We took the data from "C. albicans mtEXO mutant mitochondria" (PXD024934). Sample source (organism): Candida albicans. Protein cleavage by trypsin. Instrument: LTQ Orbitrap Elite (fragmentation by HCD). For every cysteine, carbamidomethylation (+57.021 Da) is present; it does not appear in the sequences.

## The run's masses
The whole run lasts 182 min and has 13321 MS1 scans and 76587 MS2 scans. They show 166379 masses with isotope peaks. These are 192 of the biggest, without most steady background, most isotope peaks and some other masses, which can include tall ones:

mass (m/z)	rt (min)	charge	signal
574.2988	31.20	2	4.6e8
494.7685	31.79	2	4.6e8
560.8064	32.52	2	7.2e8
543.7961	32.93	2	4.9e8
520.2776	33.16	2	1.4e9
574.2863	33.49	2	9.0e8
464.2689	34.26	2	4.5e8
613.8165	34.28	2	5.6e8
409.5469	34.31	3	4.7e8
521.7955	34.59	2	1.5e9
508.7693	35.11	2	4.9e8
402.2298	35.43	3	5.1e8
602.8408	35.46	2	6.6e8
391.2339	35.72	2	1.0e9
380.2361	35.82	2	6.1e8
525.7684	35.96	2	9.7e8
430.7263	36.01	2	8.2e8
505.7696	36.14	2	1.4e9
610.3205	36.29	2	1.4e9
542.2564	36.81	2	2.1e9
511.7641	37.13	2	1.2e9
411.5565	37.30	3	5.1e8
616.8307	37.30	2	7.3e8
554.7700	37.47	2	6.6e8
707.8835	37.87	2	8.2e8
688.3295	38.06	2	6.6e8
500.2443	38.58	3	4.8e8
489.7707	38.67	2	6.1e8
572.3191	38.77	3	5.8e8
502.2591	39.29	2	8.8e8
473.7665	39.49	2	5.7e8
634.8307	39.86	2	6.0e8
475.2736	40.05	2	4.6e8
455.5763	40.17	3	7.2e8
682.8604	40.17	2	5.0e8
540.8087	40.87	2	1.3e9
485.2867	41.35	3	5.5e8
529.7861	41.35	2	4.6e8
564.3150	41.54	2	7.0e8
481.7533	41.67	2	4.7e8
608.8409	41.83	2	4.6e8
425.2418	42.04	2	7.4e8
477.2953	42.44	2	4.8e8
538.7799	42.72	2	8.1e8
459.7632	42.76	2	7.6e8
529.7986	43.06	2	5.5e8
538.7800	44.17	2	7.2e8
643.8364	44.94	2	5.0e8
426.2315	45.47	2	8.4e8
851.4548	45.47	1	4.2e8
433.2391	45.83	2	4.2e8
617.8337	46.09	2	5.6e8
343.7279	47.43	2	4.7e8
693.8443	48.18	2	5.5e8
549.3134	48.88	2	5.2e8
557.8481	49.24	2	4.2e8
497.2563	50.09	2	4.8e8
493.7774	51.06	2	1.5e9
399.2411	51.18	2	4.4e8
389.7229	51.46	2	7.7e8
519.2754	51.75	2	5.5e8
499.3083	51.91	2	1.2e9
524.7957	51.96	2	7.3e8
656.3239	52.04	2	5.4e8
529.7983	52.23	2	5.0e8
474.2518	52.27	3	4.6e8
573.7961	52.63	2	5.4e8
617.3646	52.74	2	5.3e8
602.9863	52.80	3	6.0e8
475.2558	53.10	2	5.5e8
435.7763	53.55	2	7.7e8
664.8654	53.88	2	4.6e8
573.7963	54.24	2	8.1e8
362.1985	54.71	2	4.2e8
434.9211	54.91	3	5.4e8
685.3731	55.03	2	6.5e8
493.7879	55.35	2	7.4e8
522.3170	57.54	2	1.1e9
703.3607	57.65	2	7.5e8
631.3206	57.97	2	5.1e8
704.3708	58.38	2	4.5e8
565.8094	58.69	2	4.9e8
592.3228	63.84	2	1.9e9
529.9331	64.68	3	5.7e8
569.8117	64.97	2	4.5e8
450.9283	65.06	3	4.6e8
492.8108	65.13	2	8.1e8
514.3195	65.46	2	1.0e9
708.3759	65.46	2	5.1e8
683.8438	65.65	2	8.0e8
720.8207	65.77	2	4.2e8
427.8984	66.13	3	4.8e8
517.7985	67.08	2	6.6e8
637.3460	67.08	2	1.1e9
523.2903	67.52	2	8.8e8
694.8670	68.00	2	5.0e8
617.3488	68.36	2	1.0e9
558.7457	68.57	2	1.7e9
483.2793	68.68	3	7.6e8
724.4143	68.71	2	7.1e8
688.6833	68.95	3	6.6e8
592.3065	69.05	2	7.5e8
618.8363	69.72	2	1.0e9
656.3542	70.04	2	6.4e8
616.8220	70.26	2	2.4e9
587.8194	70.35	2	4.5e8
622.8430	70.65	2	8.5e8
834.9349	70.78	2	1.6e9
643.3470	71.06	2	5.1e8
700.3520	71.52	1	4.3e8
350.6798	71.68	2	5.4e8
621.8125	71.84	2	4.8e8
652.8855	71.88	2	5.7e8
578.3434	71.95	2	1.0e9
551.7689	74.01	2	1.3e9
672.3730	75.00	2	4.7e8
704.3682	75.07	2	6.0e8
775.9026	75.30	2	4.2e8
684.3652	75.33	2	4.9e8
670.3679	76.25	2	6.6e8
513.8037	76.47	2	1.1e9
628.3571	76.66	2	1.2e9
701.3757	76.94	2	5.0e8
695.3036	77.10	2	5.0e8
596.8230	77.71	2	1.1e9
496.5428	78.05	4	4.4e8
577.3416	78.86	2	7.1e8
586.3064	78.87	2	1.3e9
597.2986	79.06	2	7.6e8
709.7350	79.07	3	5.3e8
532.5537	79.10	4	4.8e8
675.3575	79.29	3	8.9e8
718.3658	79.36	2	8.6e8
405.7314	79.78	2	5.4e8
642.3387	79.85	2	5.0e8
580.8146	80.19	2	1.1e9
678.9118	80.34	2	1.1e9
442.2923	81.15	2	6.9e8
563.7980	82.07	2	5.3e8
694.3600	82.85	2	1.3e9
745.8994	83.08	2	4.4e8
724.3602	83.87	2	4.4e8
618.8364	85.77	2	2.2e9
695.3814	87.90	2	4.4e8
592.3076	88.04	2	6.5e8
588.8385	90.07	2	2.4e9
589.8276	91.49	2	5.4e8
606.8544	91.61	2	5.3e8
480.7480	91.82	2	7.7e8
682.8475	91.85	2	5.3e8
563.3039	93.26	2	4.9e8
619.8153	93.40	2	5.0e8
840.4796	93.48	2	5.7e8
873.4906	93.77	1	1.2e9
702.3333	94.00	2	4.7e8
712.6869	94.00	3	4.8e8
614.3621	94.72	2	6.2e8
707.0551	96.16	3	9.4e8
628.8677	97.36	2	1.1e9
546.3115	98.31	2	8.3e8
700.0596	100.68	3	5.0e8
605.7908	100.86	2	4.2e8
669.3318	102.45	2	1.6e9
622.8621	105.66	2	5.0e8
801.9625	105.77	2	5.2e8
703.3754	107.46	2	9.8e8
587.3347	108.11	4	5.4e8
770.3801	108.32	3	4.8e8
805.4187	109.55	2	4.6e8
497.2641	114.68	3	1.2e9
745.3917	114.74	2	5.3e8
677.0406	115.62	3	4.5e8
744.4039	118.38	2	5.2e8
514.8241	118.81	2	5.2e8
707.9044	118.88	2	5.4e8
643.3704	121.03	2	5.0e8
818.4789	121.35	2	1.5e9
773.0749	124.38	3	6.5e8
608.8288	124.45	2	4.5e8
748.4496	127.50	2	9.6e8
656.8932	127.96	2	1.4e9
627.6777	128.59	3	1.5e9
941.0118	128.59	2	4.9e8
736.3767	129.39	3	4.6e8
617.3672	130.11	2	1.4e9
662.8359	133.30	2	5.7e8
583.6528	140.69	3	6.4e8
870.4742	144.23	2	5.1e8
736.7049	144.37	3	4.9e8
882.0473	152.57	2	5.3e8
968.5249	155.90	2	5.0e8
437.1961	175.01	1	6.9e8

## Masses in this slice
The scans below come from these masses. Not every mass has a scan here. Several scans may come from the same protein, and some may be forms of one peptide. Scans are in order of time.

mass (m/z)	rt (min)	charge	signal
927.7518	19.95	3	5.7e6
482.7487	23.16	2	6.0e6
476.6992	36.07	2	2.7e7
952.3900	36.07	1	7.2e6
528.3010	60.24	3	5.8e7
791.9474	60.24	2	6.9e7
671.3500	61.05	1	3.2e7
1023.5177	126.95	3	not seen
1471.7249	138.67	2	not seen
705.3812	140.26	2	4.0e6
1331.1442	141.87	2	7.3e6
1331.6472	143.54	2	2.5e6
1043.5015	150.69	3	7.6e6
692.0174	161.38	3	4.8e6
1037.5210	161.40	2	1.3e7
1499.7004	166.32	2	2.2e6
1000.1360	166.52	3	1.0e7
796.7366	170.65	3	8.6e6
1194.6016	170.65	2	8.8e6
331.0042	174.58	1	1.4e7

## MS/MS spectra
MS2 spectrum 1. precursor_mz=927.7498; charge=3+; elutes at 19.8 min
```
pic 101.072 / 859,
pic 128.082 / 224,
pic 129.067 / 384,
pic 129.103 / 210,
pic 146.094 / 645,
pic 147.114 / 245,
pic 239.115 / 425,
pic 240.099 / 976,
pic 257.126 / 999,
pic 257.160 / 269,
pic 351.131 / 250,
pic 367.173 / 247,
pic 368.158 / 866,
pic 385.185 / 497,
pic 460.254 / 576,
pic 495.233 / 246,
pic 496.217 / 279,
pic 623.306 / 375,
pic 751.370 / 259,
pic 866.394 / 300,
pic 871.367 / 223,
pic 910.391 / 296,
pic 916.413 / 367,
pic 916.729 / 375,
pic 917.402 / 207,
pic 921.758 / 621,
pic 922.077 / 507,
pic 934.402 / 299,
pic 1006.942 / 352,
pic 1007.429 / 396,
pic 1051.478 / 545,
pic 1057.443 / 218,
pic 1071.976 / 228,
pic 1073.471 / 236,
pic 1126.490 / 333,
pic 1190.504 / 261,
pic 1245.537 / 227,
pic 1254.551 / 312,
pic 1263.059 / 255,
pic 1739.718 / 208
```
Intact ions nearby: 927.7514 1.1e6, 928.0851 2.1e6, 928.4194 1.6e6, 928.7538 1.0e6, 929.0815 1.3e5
Plausible peptides:
- QQQQQQQQQNANQQGQDQYGQQK + a sodium ion in place of a proton (+21.982 Da) (site open), 0.40
Annotated peaks:
147.11  y1
460.25  y4
623.31  y5
751.37  y6
1073.47  y9
1006.94  y17^2+
1263.06  y21^2+
257.13  b2
385.19  b3
129.10  y1-H2O
257.16  y2-H2O
871.37  y7-NH3
1739.72  y15-NH3
934.40  y16-NH3^2+
1126.49  y19-NH3^2+
1190.50  y20-NH3^2+
1254.55  y21-NH3^2+
239.12  b2-H2O
240.10  b2-NH3
367.17  b3-H2O
368.16  b3-NH3
495.23  b4-H2O
496.22  b4-NH3
101.07  a1
921.76  precursor-H2O^3+
922.08  precursor-NH3^3+

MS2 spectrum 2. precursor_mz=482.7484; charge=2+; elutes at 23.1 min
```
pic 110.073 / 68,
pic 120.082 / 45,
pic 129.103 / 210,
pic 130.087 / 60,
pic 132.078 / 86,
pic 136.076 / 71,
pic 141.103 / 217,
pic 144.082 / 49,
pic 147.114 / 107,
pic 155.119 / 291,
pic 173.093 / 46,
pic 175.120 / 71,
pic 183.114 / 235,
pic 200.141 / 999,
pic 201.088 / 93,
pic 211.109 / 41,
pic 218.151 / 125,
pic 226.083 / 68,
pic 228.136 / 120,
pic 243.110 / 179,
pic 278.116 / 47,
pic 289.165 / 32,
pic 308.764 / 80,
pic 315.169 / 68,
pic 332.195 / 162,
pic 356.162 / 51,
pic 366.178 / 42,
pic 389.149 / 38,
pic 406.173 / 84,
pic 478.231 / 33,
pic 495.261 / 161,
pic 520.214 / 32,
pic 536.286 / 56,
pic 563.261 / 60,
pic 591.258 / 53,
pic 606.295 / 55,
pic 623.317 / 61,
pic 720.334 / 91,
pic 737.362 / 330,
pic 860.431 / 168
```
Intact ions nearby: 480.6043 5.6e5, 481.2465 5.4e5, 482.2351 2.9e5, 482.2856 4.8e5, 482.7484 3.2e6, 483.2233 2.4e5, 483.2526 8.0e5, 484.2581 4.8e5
Plausible peptides:
- NINQYNAK, 0.99
Annotated peaks:
147.11  y1
218.15  y2
332.20  y3
495.26  y4
623.32  y5
737.36  y6
228.14  b2
129.10  y1-H2O
130.09  y1-NH3
315.17  y3-NH3
478.23  y4-NH3
606.30  y5-NH3
720.33  y6-NH3
211.11  b2-NH3
200.14  a2
243.11  internal NQ
278.12  internal YN
406.17  internal NQY
520.21  internal NQYN
136.08  imm. Y

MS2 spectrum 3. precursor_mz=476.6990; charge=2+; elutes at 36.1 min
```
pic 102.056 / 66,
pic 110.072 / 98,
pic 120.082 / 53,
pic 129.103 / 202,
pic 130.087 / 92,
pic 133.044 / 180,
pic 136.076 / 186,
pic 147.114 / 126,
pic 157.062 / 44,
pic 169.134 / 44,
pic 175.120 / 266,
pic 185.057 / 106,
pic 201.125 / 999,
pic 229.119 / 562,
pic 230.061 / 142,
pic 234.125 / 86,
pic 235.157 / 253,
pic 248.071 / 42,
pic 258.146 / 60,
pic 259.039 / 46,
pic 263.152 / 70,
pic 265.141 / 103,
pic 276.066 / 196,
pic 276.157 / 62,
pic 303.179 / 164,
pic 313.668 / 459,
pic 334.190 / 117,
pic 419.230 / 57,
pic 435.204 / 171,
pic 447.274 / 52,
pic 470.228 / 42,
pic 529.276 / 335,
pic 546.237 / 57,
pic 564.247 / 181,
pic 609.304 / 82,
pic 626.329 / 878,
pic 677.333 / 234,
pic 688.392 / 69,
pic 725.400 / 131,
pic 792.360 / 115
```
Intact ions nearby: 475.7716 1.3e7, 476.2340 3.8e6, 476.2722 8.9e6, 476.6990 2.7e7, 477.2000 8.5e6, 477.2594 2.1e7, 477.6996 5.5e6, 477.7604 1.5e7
Plausible peptides:
- CDLEMER, 0.99
Annotated peaks:
175.12  y1
435.20  y3
564.25  y4
677.33  y5
792.36  y6
276.07  b2
546.24  y4-H2O
133.04  a1
248.07  a2
102.06  imm. E

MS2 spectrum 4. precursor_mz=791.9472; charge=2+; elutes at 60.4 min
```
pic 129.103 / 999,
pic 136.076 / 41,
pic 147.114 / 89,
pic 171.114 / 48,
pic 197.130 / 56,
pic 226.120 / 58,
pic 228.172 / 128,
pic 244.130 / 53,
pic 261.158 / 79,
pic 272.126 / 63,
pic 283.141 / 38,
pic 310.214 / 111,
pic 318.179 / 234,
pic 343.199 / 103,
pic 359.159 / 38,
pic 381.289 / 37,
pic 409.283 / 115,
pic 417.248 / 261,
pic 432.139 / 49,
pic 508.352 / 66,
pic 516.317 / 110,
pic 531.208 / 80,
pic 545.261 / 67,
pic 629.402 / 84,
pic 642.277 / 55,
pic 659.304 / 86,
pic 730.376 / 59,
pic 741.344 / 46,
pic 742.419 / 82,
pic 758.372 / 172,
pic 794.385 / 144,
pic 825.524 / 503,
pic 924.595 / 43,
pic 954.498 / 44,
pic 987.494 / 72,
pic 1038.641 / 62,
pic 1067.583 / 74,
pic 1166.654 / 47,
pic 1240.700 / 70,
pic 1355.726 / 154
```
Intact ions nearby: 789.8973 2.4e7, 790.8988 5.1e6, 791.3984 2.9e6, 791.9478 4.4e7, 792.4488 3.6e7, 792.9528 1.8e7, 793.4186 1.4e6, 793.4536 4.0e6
Plausible peptides:
- VKDSDNVPVLVVGNK, 0.99
Annotated peaks:
147.11  y1
261.16  y2
318.18  y3
417.25  y4
516.32  y5
629.40  y6
825.52  y8
924.60  y9
1038.64  y10
1240.70  y12
1355.73  y13
742.42  y14^2+
228.17  b2
343.20  b3
545.26  b5
659.30  b6
758.37  b7
954.50  b9
1067.58  b10
1166.65  b11
129.10  y1-H2O
244.13  y2-NH3
642.28  b6-NH3
741.34  b7-NH3
730.38  a7
197.13  internal VP
310.21  internal PVL
409.28  internal VPVL
432.14  internal DSDN
508.35  internal PVLVV

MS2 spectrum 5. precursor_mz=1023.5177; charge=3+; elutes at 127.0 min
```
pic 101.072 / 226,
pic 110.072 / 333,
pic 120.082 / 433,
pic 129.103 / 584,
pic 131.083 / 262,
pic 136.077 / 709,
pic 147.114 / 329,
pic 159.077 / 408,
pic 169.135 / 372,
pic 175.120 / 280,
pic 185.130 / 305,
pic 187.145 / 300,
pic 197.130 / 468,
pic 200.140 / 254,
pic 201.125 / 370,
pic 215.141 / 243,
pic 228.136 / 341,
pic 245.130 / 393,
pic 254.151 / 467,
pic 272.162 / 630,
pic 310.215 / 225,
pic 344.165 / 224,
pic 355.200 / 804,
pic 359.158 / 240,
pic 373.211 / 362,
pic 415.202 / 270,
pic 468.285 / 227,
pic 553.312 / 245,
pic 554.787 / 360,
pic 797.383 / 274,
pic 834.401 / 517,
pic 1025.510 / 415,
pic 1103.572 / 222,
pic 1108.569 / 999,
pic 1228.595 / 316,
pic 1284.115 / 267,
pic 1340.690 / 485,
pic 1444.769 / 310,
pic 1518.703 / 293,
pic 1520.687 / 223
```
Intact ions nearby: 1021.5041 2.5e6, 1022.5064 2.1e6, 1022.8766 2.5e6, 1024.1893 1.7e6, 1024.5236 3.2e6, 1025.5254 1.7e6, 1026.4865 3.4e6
Plausible peptides:
- SALTIQLIQSHFVDEYDPTIEDSYRK, 0.90
Annotated peaks:
147.11  y1
553.31  y4
797.38  y6
1108.57  y9
554.79  y9^2+
159.08  b2
272.16  b3
373.21  b4
129.10  y1-H2O
254.15  b3-H2O
355.20  b4-H2O
468.29  b5-H2O
131.08  a2
185.13  internal AL
187.15  internal LT-CO
197.13  internal LT-H2O
215.14  internal LT
101.07  imm. Q
110.07  imm. H
120.08  imm. F
136.08  imm. Y

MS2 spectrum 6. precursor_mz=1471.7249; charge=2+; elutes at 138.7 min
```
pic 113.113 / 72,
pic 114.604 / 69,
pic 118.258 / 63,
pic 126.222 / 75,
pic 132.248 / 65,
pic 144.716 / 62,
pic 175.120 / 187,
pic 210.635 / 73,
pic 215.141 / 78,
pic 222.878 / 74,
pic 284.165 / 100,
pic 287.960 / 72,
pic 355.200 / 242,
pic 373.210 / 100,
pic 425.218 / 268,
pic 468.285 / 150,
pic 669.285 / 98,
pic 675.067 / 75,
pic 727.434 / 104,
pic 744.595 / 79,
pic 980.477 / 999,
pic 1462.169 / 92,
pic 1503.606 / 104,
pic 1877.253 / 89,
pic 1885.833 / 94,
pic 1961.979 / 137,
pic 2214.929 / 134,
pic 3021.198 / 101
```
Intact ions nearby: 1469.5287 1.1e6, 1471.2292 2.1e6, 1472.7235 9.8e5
Plausible peptides:
- SALTIQLIQSHFVDEYDPTIEDSYR via the M+2 peak, 0.80
- SALTIQLIQ(deam)SHFVDEYDPTIEDSYR via the M+1 peak, 0.05
Annotated peaks, assuming the first:
175.12  y1
425.22  y3
669.29  y5
980.48  y8
1885.83  y15
373.21  b4
727.43  b7
355.20  b4-H2O
468.29  b5-H2O
215.14  internal LT

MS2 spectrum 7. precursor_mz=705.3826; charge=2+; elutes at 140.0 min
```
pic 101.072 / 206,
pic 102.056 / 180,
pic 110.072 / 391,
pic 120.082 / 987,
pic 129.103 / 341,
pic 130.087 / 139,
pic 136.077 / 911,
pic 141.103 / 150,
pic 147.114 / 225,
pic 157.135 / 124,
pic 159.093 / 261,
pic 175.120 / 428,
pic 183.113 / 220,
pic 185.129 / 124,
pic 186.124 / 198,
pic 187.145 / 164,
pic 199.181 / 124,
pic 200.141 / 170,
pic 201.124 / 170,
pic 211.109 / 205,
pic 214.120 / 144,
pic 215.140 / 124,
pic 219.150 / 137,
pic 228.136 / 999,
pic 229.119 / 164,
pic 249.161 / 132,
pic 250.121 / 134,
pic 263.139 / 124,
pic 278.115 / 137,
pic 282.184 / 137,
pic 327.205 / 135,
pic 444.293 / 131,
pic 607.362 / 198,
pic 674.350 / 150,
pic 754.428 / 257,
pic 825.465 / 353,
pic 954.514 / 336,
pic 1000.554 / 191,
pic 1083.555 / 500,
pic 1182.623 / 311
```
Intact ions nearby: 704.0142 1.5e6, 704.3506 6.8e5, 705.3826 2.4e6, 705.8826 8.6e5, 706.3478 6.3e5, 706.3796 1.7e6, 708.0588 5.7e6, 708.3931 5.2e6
Plausible peptides:
- INVEEAFYGLVR, 0.90
Annotated peaks:
175.12  y1
444.29  y4
607.36  y5
754.43  y6
825.47  y7
954.51  y8
1083.56  y9
1182.62  y10
228.14  b2
327.21  b3
211.11  b2-NH3
200.14  a2
186.12  internal NV-CO
201.12  internal VE-CO
214.12  internal NV
229.12  internal VE
102.06  imm. E
120.08  imm. F
136.08  imm. Y

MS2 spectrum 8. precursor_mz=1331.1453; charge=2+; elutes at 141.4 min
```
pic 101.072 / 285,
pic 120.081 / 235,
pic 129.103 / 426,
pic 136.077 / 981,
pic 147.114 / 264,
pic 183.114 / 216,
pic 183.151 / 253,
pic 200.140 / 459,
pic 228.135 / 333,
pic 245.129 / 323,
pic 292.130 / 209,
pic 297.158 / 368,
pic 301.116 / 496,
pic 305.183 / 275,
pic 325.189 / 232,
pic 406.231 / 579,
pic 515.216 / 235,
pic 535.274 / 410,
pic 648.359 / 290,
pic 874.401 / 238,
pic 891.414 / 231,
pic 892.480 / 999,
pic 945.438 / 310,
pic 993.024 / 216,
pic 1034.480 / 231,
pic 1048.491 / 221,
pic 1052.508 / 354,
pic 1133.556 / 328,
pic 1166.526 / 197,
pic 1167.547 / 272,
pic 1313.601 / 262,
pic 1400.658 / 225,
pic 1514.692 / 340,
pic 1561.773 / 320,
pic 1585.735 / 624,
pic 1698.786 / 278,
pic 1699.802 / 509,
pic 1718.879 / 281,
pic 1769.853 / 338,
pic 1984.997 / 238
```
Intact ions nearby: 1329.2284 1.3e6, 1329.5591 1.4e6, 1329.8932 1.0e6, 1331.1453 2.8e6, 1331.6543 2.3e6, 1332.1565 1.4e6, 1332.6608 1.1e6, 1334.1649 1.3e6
Plausible peptides:
- QVSYEDGLALANSFNCPFLETSAK, 0.90
Annotated peaks:
147.11  y1
305.18  y3
406.23  y4
535.27  y5
648.36  y6
892.48  y8
1052.51  y9
1400.66  y12
1514.69  y13
1585.74  y14
1769.85  y16
228.14  b2
129.10  y1-H2O
297.16  b3-H2O
874.40  b8-H2O
945.44  b9-H2O
101.07  a1
200.14  a2
245.13  internal PF
120.08  imm. F
136.08  imm. Y

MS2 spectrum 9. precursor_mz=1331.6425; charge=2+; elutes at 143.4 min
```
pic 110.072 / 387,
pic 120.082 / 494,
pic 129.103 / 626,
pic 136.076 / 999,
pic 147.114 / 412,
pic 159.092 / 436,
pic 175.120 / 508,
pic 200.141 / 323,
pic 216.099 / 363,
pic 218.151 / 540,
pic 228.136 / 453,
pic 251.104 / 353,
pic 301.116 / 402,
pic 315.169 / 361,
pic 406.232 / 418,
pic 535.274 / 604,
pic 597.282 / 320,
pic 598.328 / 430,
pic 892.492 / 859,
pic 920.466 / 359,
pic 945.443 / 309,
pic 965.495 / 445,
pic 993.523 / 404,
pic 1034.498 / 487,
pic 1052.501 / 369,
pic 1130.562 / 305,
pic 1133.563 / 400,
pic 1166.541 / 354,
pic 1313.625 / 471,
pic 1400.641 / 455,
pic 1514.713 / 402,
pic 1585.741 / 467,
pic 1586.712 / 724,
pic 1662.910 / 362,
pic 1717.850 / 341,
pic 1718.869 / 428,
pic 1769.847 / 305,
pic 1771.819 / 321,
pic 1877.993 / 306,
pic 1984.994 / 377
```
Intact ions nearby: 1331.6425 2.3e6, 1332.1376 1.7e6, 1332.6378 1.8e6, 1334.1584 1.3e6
Plausible peptides:
- QVSYEDGLALANSFNCPFLETSAK via the M+1 peak, 0.99
Annotated peaks:
147.11  y1
218.15  y2
406.23  y4
535.27  y5
892.49  y8
1052.50  y9
1166.54  y10
1313.63  y11
1400.64  y12
1514.71  y13
1585.74  y14
1769.85  y16
228.14  b2
315.17  b3
129.10  y1-H2O
1034.50  y9-H2O
945.44  b9-H2O
1130.56  b11-NH3
200.14  a2
251.10  internal SY
120.08  imm. F
136.08  imm. Y

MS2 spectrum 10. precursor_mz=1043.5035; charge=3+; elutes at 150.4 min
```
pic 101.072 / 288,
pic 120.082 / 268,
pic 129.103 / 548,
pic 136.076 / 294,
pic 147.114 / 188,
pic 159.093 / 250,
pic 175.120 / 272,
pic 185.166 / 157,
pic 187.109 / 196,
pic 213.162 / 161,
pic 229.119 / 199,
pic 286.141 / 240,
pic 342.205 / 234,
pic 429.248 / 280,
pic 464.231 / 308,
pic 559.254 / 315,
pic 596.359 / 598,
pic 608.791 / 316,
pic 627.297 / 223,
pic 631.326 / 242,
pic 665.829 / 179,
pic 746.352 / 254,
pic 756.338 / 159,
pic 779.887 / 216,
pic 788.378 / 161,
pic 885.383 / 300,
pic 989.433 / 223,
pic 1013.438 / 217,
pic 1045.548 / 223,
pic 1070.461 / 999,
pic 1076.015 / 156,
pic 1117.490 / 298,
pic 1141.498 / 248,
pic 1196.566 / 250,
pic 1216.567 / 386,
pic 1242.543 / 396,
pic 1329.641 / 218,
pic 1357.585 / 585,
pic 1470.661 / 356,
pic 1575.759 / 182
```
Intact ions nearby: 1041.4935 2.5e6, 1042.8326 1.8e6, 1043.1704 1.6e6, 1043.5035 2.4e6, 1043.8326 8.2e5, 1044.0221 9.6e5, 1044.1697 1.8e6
Plausible peptides:
- KQCTIDDQQVLLDVLDTAGQEEYSAMR via the M+2 peak, 0.99
Annotated peaks:
175.12  y1
464.23  y4
627.30  y5
756.34  y6
885.38  y7
1013.44  y8
1070.46  y9
1141.50  y10
1242.54  y11
1357.59  y12
1470.66  y13
631.33  b5
746.35  b6
989.43  b8
1117.49  b9
559.25  b9^2+
1216.57  b10
608.79  b10^2+
1329.64  b11
185.17  internal VL-CO
213.16  internal VL
229.12  internal ID
342.21  internal LLD
101.07  imm. Q
136.08  imm. Y

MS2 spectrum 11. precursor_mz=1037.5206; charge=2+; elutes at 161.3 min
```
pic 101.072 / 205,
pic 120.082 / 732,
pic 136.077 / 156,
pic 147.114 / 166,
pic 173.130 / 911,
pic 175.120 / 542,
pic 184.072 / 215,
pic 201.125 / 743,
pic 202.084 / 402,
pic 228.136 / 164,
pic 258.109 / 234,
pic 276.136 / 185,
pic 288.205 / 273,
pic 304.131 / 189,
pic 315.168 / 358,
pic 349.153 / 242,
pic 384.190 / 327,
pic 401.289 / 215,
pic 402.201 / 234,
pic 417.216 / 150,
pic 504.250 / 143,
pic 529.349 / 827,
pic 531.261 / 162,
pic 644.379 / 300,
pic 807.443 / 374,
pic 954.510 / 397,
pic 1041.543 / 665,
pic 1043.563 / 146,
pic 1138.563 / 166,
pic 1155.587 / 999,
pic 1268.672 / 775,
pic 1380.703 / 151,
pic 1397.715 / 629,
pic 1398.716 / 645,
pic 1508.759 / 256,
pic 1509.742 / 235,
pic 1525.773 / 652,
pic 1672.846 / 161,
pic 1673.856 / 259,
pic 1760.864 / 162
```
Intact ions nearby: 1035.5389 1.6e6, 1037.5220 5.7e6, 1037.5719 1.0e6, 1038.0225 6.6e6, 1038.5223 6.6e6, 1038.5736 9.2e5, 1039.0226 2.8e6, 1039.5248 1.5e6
Plausible peptides:
- SLNSFQELNSFYDQILR, 0.99
Annotated peaks:
175.12  y1
288.21  y2
401.29  y3
529.35  y4
644.38  y5
807.44  y6
954.51  y7
1041.54  y8
1155.59  y9
1268.67  y10
1397.72  y11
1525.77  y12
1672.85  y13
201.13  b2
315.17  b3
402.20  b4
1138.56  y9-NH3
1508.76  y12-NH3
384.19  b4-H2O
531.26  b5-H2O
173.13  a2
184.07  internal NS-H2O
202.08  internal NS
228.14  internal LN
258.11  internal QE
276.14  internal FQ
349.15  internal NSF
101.07  imm. Q
120.08  imm. F
136.08  imm. Y
1398.72  y11 13C
1673.86  y13 13C

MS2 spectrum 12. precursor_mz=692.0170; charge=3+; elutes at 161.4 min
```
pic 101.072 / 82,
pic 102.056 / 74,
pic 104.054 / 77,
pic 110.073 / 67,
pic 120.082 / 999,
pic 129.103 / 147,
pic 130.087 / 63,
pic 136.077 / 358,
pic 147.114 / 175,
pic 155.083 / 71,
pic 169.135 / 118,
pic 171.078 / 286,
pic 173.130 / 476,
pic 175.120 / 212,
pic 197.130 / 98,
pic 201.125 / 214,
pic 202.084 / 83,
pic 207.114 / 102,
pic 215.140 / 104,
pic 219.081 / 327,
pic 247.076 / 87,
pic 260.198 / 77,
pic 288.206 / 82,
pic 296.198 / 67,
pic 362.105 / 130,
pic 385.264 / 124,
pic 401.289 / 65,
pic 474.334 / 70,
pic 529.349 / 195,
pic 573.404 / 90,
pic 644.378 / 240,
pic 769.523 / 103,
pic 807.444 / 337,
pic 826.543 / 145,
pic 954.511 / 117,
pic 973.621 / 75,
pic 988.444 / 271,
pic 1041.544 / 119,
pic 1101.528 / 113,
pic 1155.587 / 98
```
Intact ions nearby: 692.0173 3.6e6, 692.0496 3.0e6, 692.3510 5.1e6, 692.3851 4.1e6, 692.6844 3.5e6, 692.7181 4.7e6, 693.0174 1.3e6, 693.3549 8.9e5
The same neutral mass as scan 11, in a different charge state and at about the same time. Shared peaks include scan 11's y2, y3, y4, y5, y6, y7, y8 and y9.
Plausible peptides:
- SLNSFQELNSFYDQILR, 0.99
Annotated peaks:
175.12  y1
288.21  y2
401.29  y3
529.35  y4
644.38  y5
807.44  y6
954.51  y7
1041.54  y8
1155.59  y9
201.13  b2
173.13  a2
202.08  internal NS
101.07  imm. Q
102.06  imm. E
120.08  imm. F
136.08  imm. Y

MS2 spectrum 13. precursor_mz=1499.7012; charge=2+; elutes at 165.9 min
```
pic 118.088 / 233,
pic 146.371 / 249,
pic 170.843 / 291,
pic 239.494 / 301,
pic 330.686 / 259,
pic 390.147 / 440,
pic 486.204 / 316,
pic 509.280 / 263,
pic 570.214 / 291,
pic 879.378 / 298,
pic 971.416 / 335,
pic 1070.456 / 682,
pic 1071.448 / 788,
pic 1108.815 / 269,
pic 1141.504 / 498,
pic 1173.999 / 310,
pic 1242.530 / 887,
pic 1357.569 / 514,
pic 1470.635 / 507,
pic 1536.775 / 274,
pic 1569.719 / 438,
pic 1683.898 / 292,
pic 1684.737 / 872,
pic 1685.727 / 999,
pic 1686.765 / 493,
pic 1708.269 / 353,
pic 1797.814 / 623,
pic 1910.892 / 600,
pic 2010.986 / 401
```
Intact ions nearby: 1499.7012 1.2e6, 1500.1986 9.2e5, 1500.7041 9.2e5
Plausible peptides:
- QCTIDDQQVLLDVLDTAGQEEYSAMR, 0.90
Annotated peaks:
1070.46  y9
1141.50  y10
1242.53  y11
1357.57  y12
1470.64  y13
1569.72  y14
1684.74  y15
1797.81  y16
1910.89  y17
390.15  b3
486.20  b4-NH3
1071.45  b9-NH3
1685.73  y15 13C

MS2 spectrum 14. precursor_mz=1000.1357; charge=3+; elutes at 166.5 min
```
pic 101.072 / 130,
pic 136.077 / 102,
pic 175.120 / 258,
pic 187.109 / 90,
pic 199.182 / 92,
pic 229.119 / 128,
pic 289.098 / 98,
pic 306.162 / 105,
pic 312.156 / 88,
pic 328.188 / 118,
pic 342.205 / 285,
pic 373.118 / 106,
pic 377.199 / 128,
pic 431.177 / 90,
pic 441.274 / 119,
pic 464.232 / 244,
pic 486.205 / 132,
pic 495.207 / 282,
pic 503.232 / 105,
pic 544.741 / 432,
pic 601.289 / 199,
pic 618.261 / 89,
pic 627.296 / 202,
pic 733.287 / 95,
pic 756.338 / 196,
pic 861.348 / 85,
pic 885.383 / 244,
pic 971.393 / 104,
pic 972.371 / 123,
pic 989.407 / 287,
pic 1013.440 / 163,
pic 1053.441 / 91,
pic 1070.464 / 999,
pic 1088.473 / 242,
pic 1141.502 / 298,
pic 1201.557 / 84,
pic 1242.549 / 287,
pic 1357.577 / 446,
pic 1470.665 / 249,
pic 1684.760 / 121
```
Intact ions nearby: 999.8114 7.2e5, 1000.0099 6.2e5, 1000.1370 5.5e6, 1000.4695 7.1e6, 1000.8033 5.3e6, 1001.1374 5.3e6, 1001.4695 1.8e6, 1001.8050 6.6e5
Same neutral mass as scan 13, in a different charge state. Recurring here: that scan's y9, y10, y11, y12, y13 and y15.
Plausible peptides:
- QCTIDDQQVLLDVLDTAGQEEYSAMR, 0.99
Annotated peaks:
175.12  y1
306.16  y2
377.20  y3
464.23  y4
627.30  y5
756.34  y6
885.38  y7
1013.44  y8
1070.46  y9
1141.50  y10
1242.55  y11
1357.58  y12
1470.67  y13
1684.76  y15
289.10  b2
503.23  b4
618.26  b5
733.29  b6
861.35  b7
989.41  b8
1088.47  b9
1201.56  b10
1053.44  y9-NH3
373.12  b3-NH3
486.21  b4-NH3
971.39  b8-H2O
972.37  b8-NH3
101.07  a1
229.12  internal ID
328.19  internal LDV
342.21  internal LLD
441.27  internal VLLD
136.08  imm. Y

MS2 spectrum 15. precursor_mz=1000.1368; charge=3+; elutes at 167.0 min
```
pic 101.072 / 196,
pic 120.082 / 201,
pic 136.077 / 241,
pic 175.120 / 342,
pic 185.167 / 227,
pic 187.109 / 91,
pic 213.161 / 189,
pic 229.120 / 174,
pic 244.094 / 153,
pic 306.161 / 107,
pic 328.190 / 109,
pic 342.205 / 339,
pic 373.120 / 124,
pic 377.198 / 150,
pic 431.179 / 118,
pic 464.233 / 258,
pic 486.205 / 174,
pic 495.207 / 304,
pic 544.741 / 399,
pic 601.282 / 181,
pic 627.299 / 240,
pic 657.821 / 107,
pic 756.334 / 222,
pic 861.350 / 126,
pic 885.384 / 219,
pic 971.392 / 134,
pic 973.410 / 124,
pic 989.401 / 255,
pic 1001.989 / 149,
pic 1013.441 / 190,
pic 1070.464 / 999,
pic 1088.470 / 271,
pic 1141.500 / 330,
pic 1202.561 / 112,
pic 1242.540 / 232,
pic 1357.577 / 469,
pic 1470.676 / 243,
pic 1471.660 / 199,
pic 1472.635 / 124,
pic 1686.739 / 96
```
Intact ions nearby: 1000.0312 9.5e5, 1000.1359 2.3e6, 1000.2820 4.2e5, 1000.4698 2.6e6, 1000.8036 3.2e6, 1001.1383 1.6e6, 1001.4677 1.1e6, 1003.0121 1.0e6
The same neutral mass as scan 13, at another charge. Recurring here: that scan's y9, y10, y11 and y12.
Plausible peptides:
- QCTIDDQQVLLDVLDTAGQEEYSAMR, 0.99
Annotated peaks:
175.12  y1
306.16  y2
377.20  y3
464.23  y4
627.30  y5
756.33  y6
885.38  y7
1013.44  y8
1070.46  y9
1141.50  y10
1242.54  y11
1357.58  y12
1470.68  y13
861.35  b7
989.40  b8
1088.47  b9
373.12  b3-NH3
486.21  b4-NH3
971.39  b8-H2O
101.07  a1
185.17  internal VL-CO
213.16  internal VL
229.12  internal ID
244.09  internal DQ
328.19  internal LDV
342.21  internal LLD
136.08  imm. Y

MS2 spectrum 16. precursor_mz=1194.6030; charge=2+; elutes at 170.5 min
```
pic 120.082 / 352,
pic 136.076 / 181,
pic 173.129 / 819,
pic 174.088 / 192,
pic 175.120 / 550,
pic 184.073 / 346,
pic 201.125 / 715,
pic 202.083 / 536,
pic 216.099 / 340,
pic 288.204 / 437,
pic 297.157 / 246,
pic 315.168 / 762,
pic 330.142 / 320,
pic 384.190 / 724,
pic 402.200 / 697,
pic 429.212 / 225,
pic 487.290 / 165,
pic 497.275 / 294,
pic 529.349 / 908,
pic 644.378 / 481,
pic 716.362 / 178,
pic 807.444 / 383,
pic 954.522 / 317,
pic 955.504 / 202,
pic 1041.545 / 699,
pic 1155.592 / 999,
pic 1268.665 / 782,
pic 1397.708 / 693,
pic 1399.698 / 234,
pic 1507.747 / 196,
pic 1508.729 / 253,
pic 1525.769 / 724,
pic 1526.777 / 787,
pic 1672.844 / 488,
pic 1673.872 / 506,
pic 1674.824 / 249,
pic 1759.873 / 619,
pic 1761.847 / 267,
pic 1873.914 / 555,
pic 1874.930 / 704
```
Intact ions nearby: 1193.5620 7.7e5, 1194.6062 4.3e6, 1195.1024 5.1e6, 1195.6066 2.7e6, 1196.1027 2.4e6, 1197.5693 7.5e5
Relative to scan 12, the neutral mass is about 314.16 Da heavier. Shared peaks include that scan's y1, y2, y4, y5, y6, y7, y8 and y9.
Plausible peptides:
- SINSLNSFQELNSFYDQILR, 0.99
Annotated peaks:
175.12  y1
288.20  y2
529.35  y4
644.38  y5
807.44  y6
954.52  y7
1041.55  y8
1155.59  y9
1268.67  y10
1397.71  y11
1525.77  y12
1672.84  y13
1759.87  y14
1873.91  y15
201.13  b2
315.17  b3
402.20  b4
716.36  b7
1507.75  y12-H2O
1508.73  y12-NH3
297.16  b3-H2O
384.19  b4-H2O
497.28  b5-H2O
173.13  a2
174.09  internal NS-CO
184.07  internal NS-H2O
202.08  internal NS
429.21  internal NSLN
120.08  imm. F
136.08  imm. Y
1526.78  y12 13C
1874.93  y15 13C

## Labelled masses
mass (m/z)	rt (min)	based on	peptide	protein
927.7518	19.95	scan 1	QQQQQQQQQNANQQGQDQYGQQK, carrying a sodium ion in place of a proton (+21.982 Da) at an undetermined site (only a guess)	RAS1, if the peptide is right
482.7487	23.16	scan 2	NINQYNAK	RAS1
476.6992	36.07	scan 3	CDLEMER	RAS1
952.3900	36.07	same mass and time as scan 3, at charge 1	CDLEMER	RAS1
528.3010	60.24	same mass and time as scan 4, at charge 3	VKDSDNVPVLVVGNK	RAS1
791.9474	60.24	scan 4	VKDSDNVPVLVVGNK	RAS1
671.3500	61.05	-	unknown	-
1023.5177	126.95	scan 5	SALTIQLIQSHFVDEYDPTIEDSYRK	RAS1
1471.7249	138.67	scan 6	SALTIQLIQSHFVDEYDPTIEDSYR via the M+2 peak (uncertain)	RAS1
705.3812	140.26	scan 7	INVEEAFYGLVR	RAS1
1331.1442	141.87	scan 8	QVSYEDGLALANSFNCPFLETSAK	RAS1
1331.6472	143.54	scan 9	QVSYEDGLALANSFNCPFLETSAK via the M+1 peak	RAS1
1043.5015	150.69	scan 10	KQCTIDDQQVLLDVLDTAGQEEYSAMR via the M+2 peak	RAS1
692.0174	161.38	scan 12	SLNSFQELNSFYDQILR	RAS1
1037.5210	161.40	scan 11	SLNSFQELNSFYDQILR	RAS1
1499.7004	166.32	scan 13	QCTIDDQQVLLDVLDTAGQEEYSAMR	RAS1
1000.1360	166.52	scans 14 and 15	QCTIDDQQVLLDVLDTAGQEEYSAMR	RAS1
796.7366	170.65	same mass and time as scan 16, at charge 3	SINSLNSFQELNSFYDQILR	RAS1
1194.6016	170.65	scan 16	SINSLNSFQELNSFYDQILR	RAS1
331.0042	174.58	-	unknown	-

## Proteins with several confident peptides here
- Scans 2, 3, 4, 5, 6, 7, 8, 9, 10, 11, 12, 13, 14, 15 and 16: 11 peptides of Ras-like protein 1 (RAS1, Q59XU5). These scans cover residues 18-69, 84-149 and 152-171 of its 290 residues. Scan 1 may belong here too.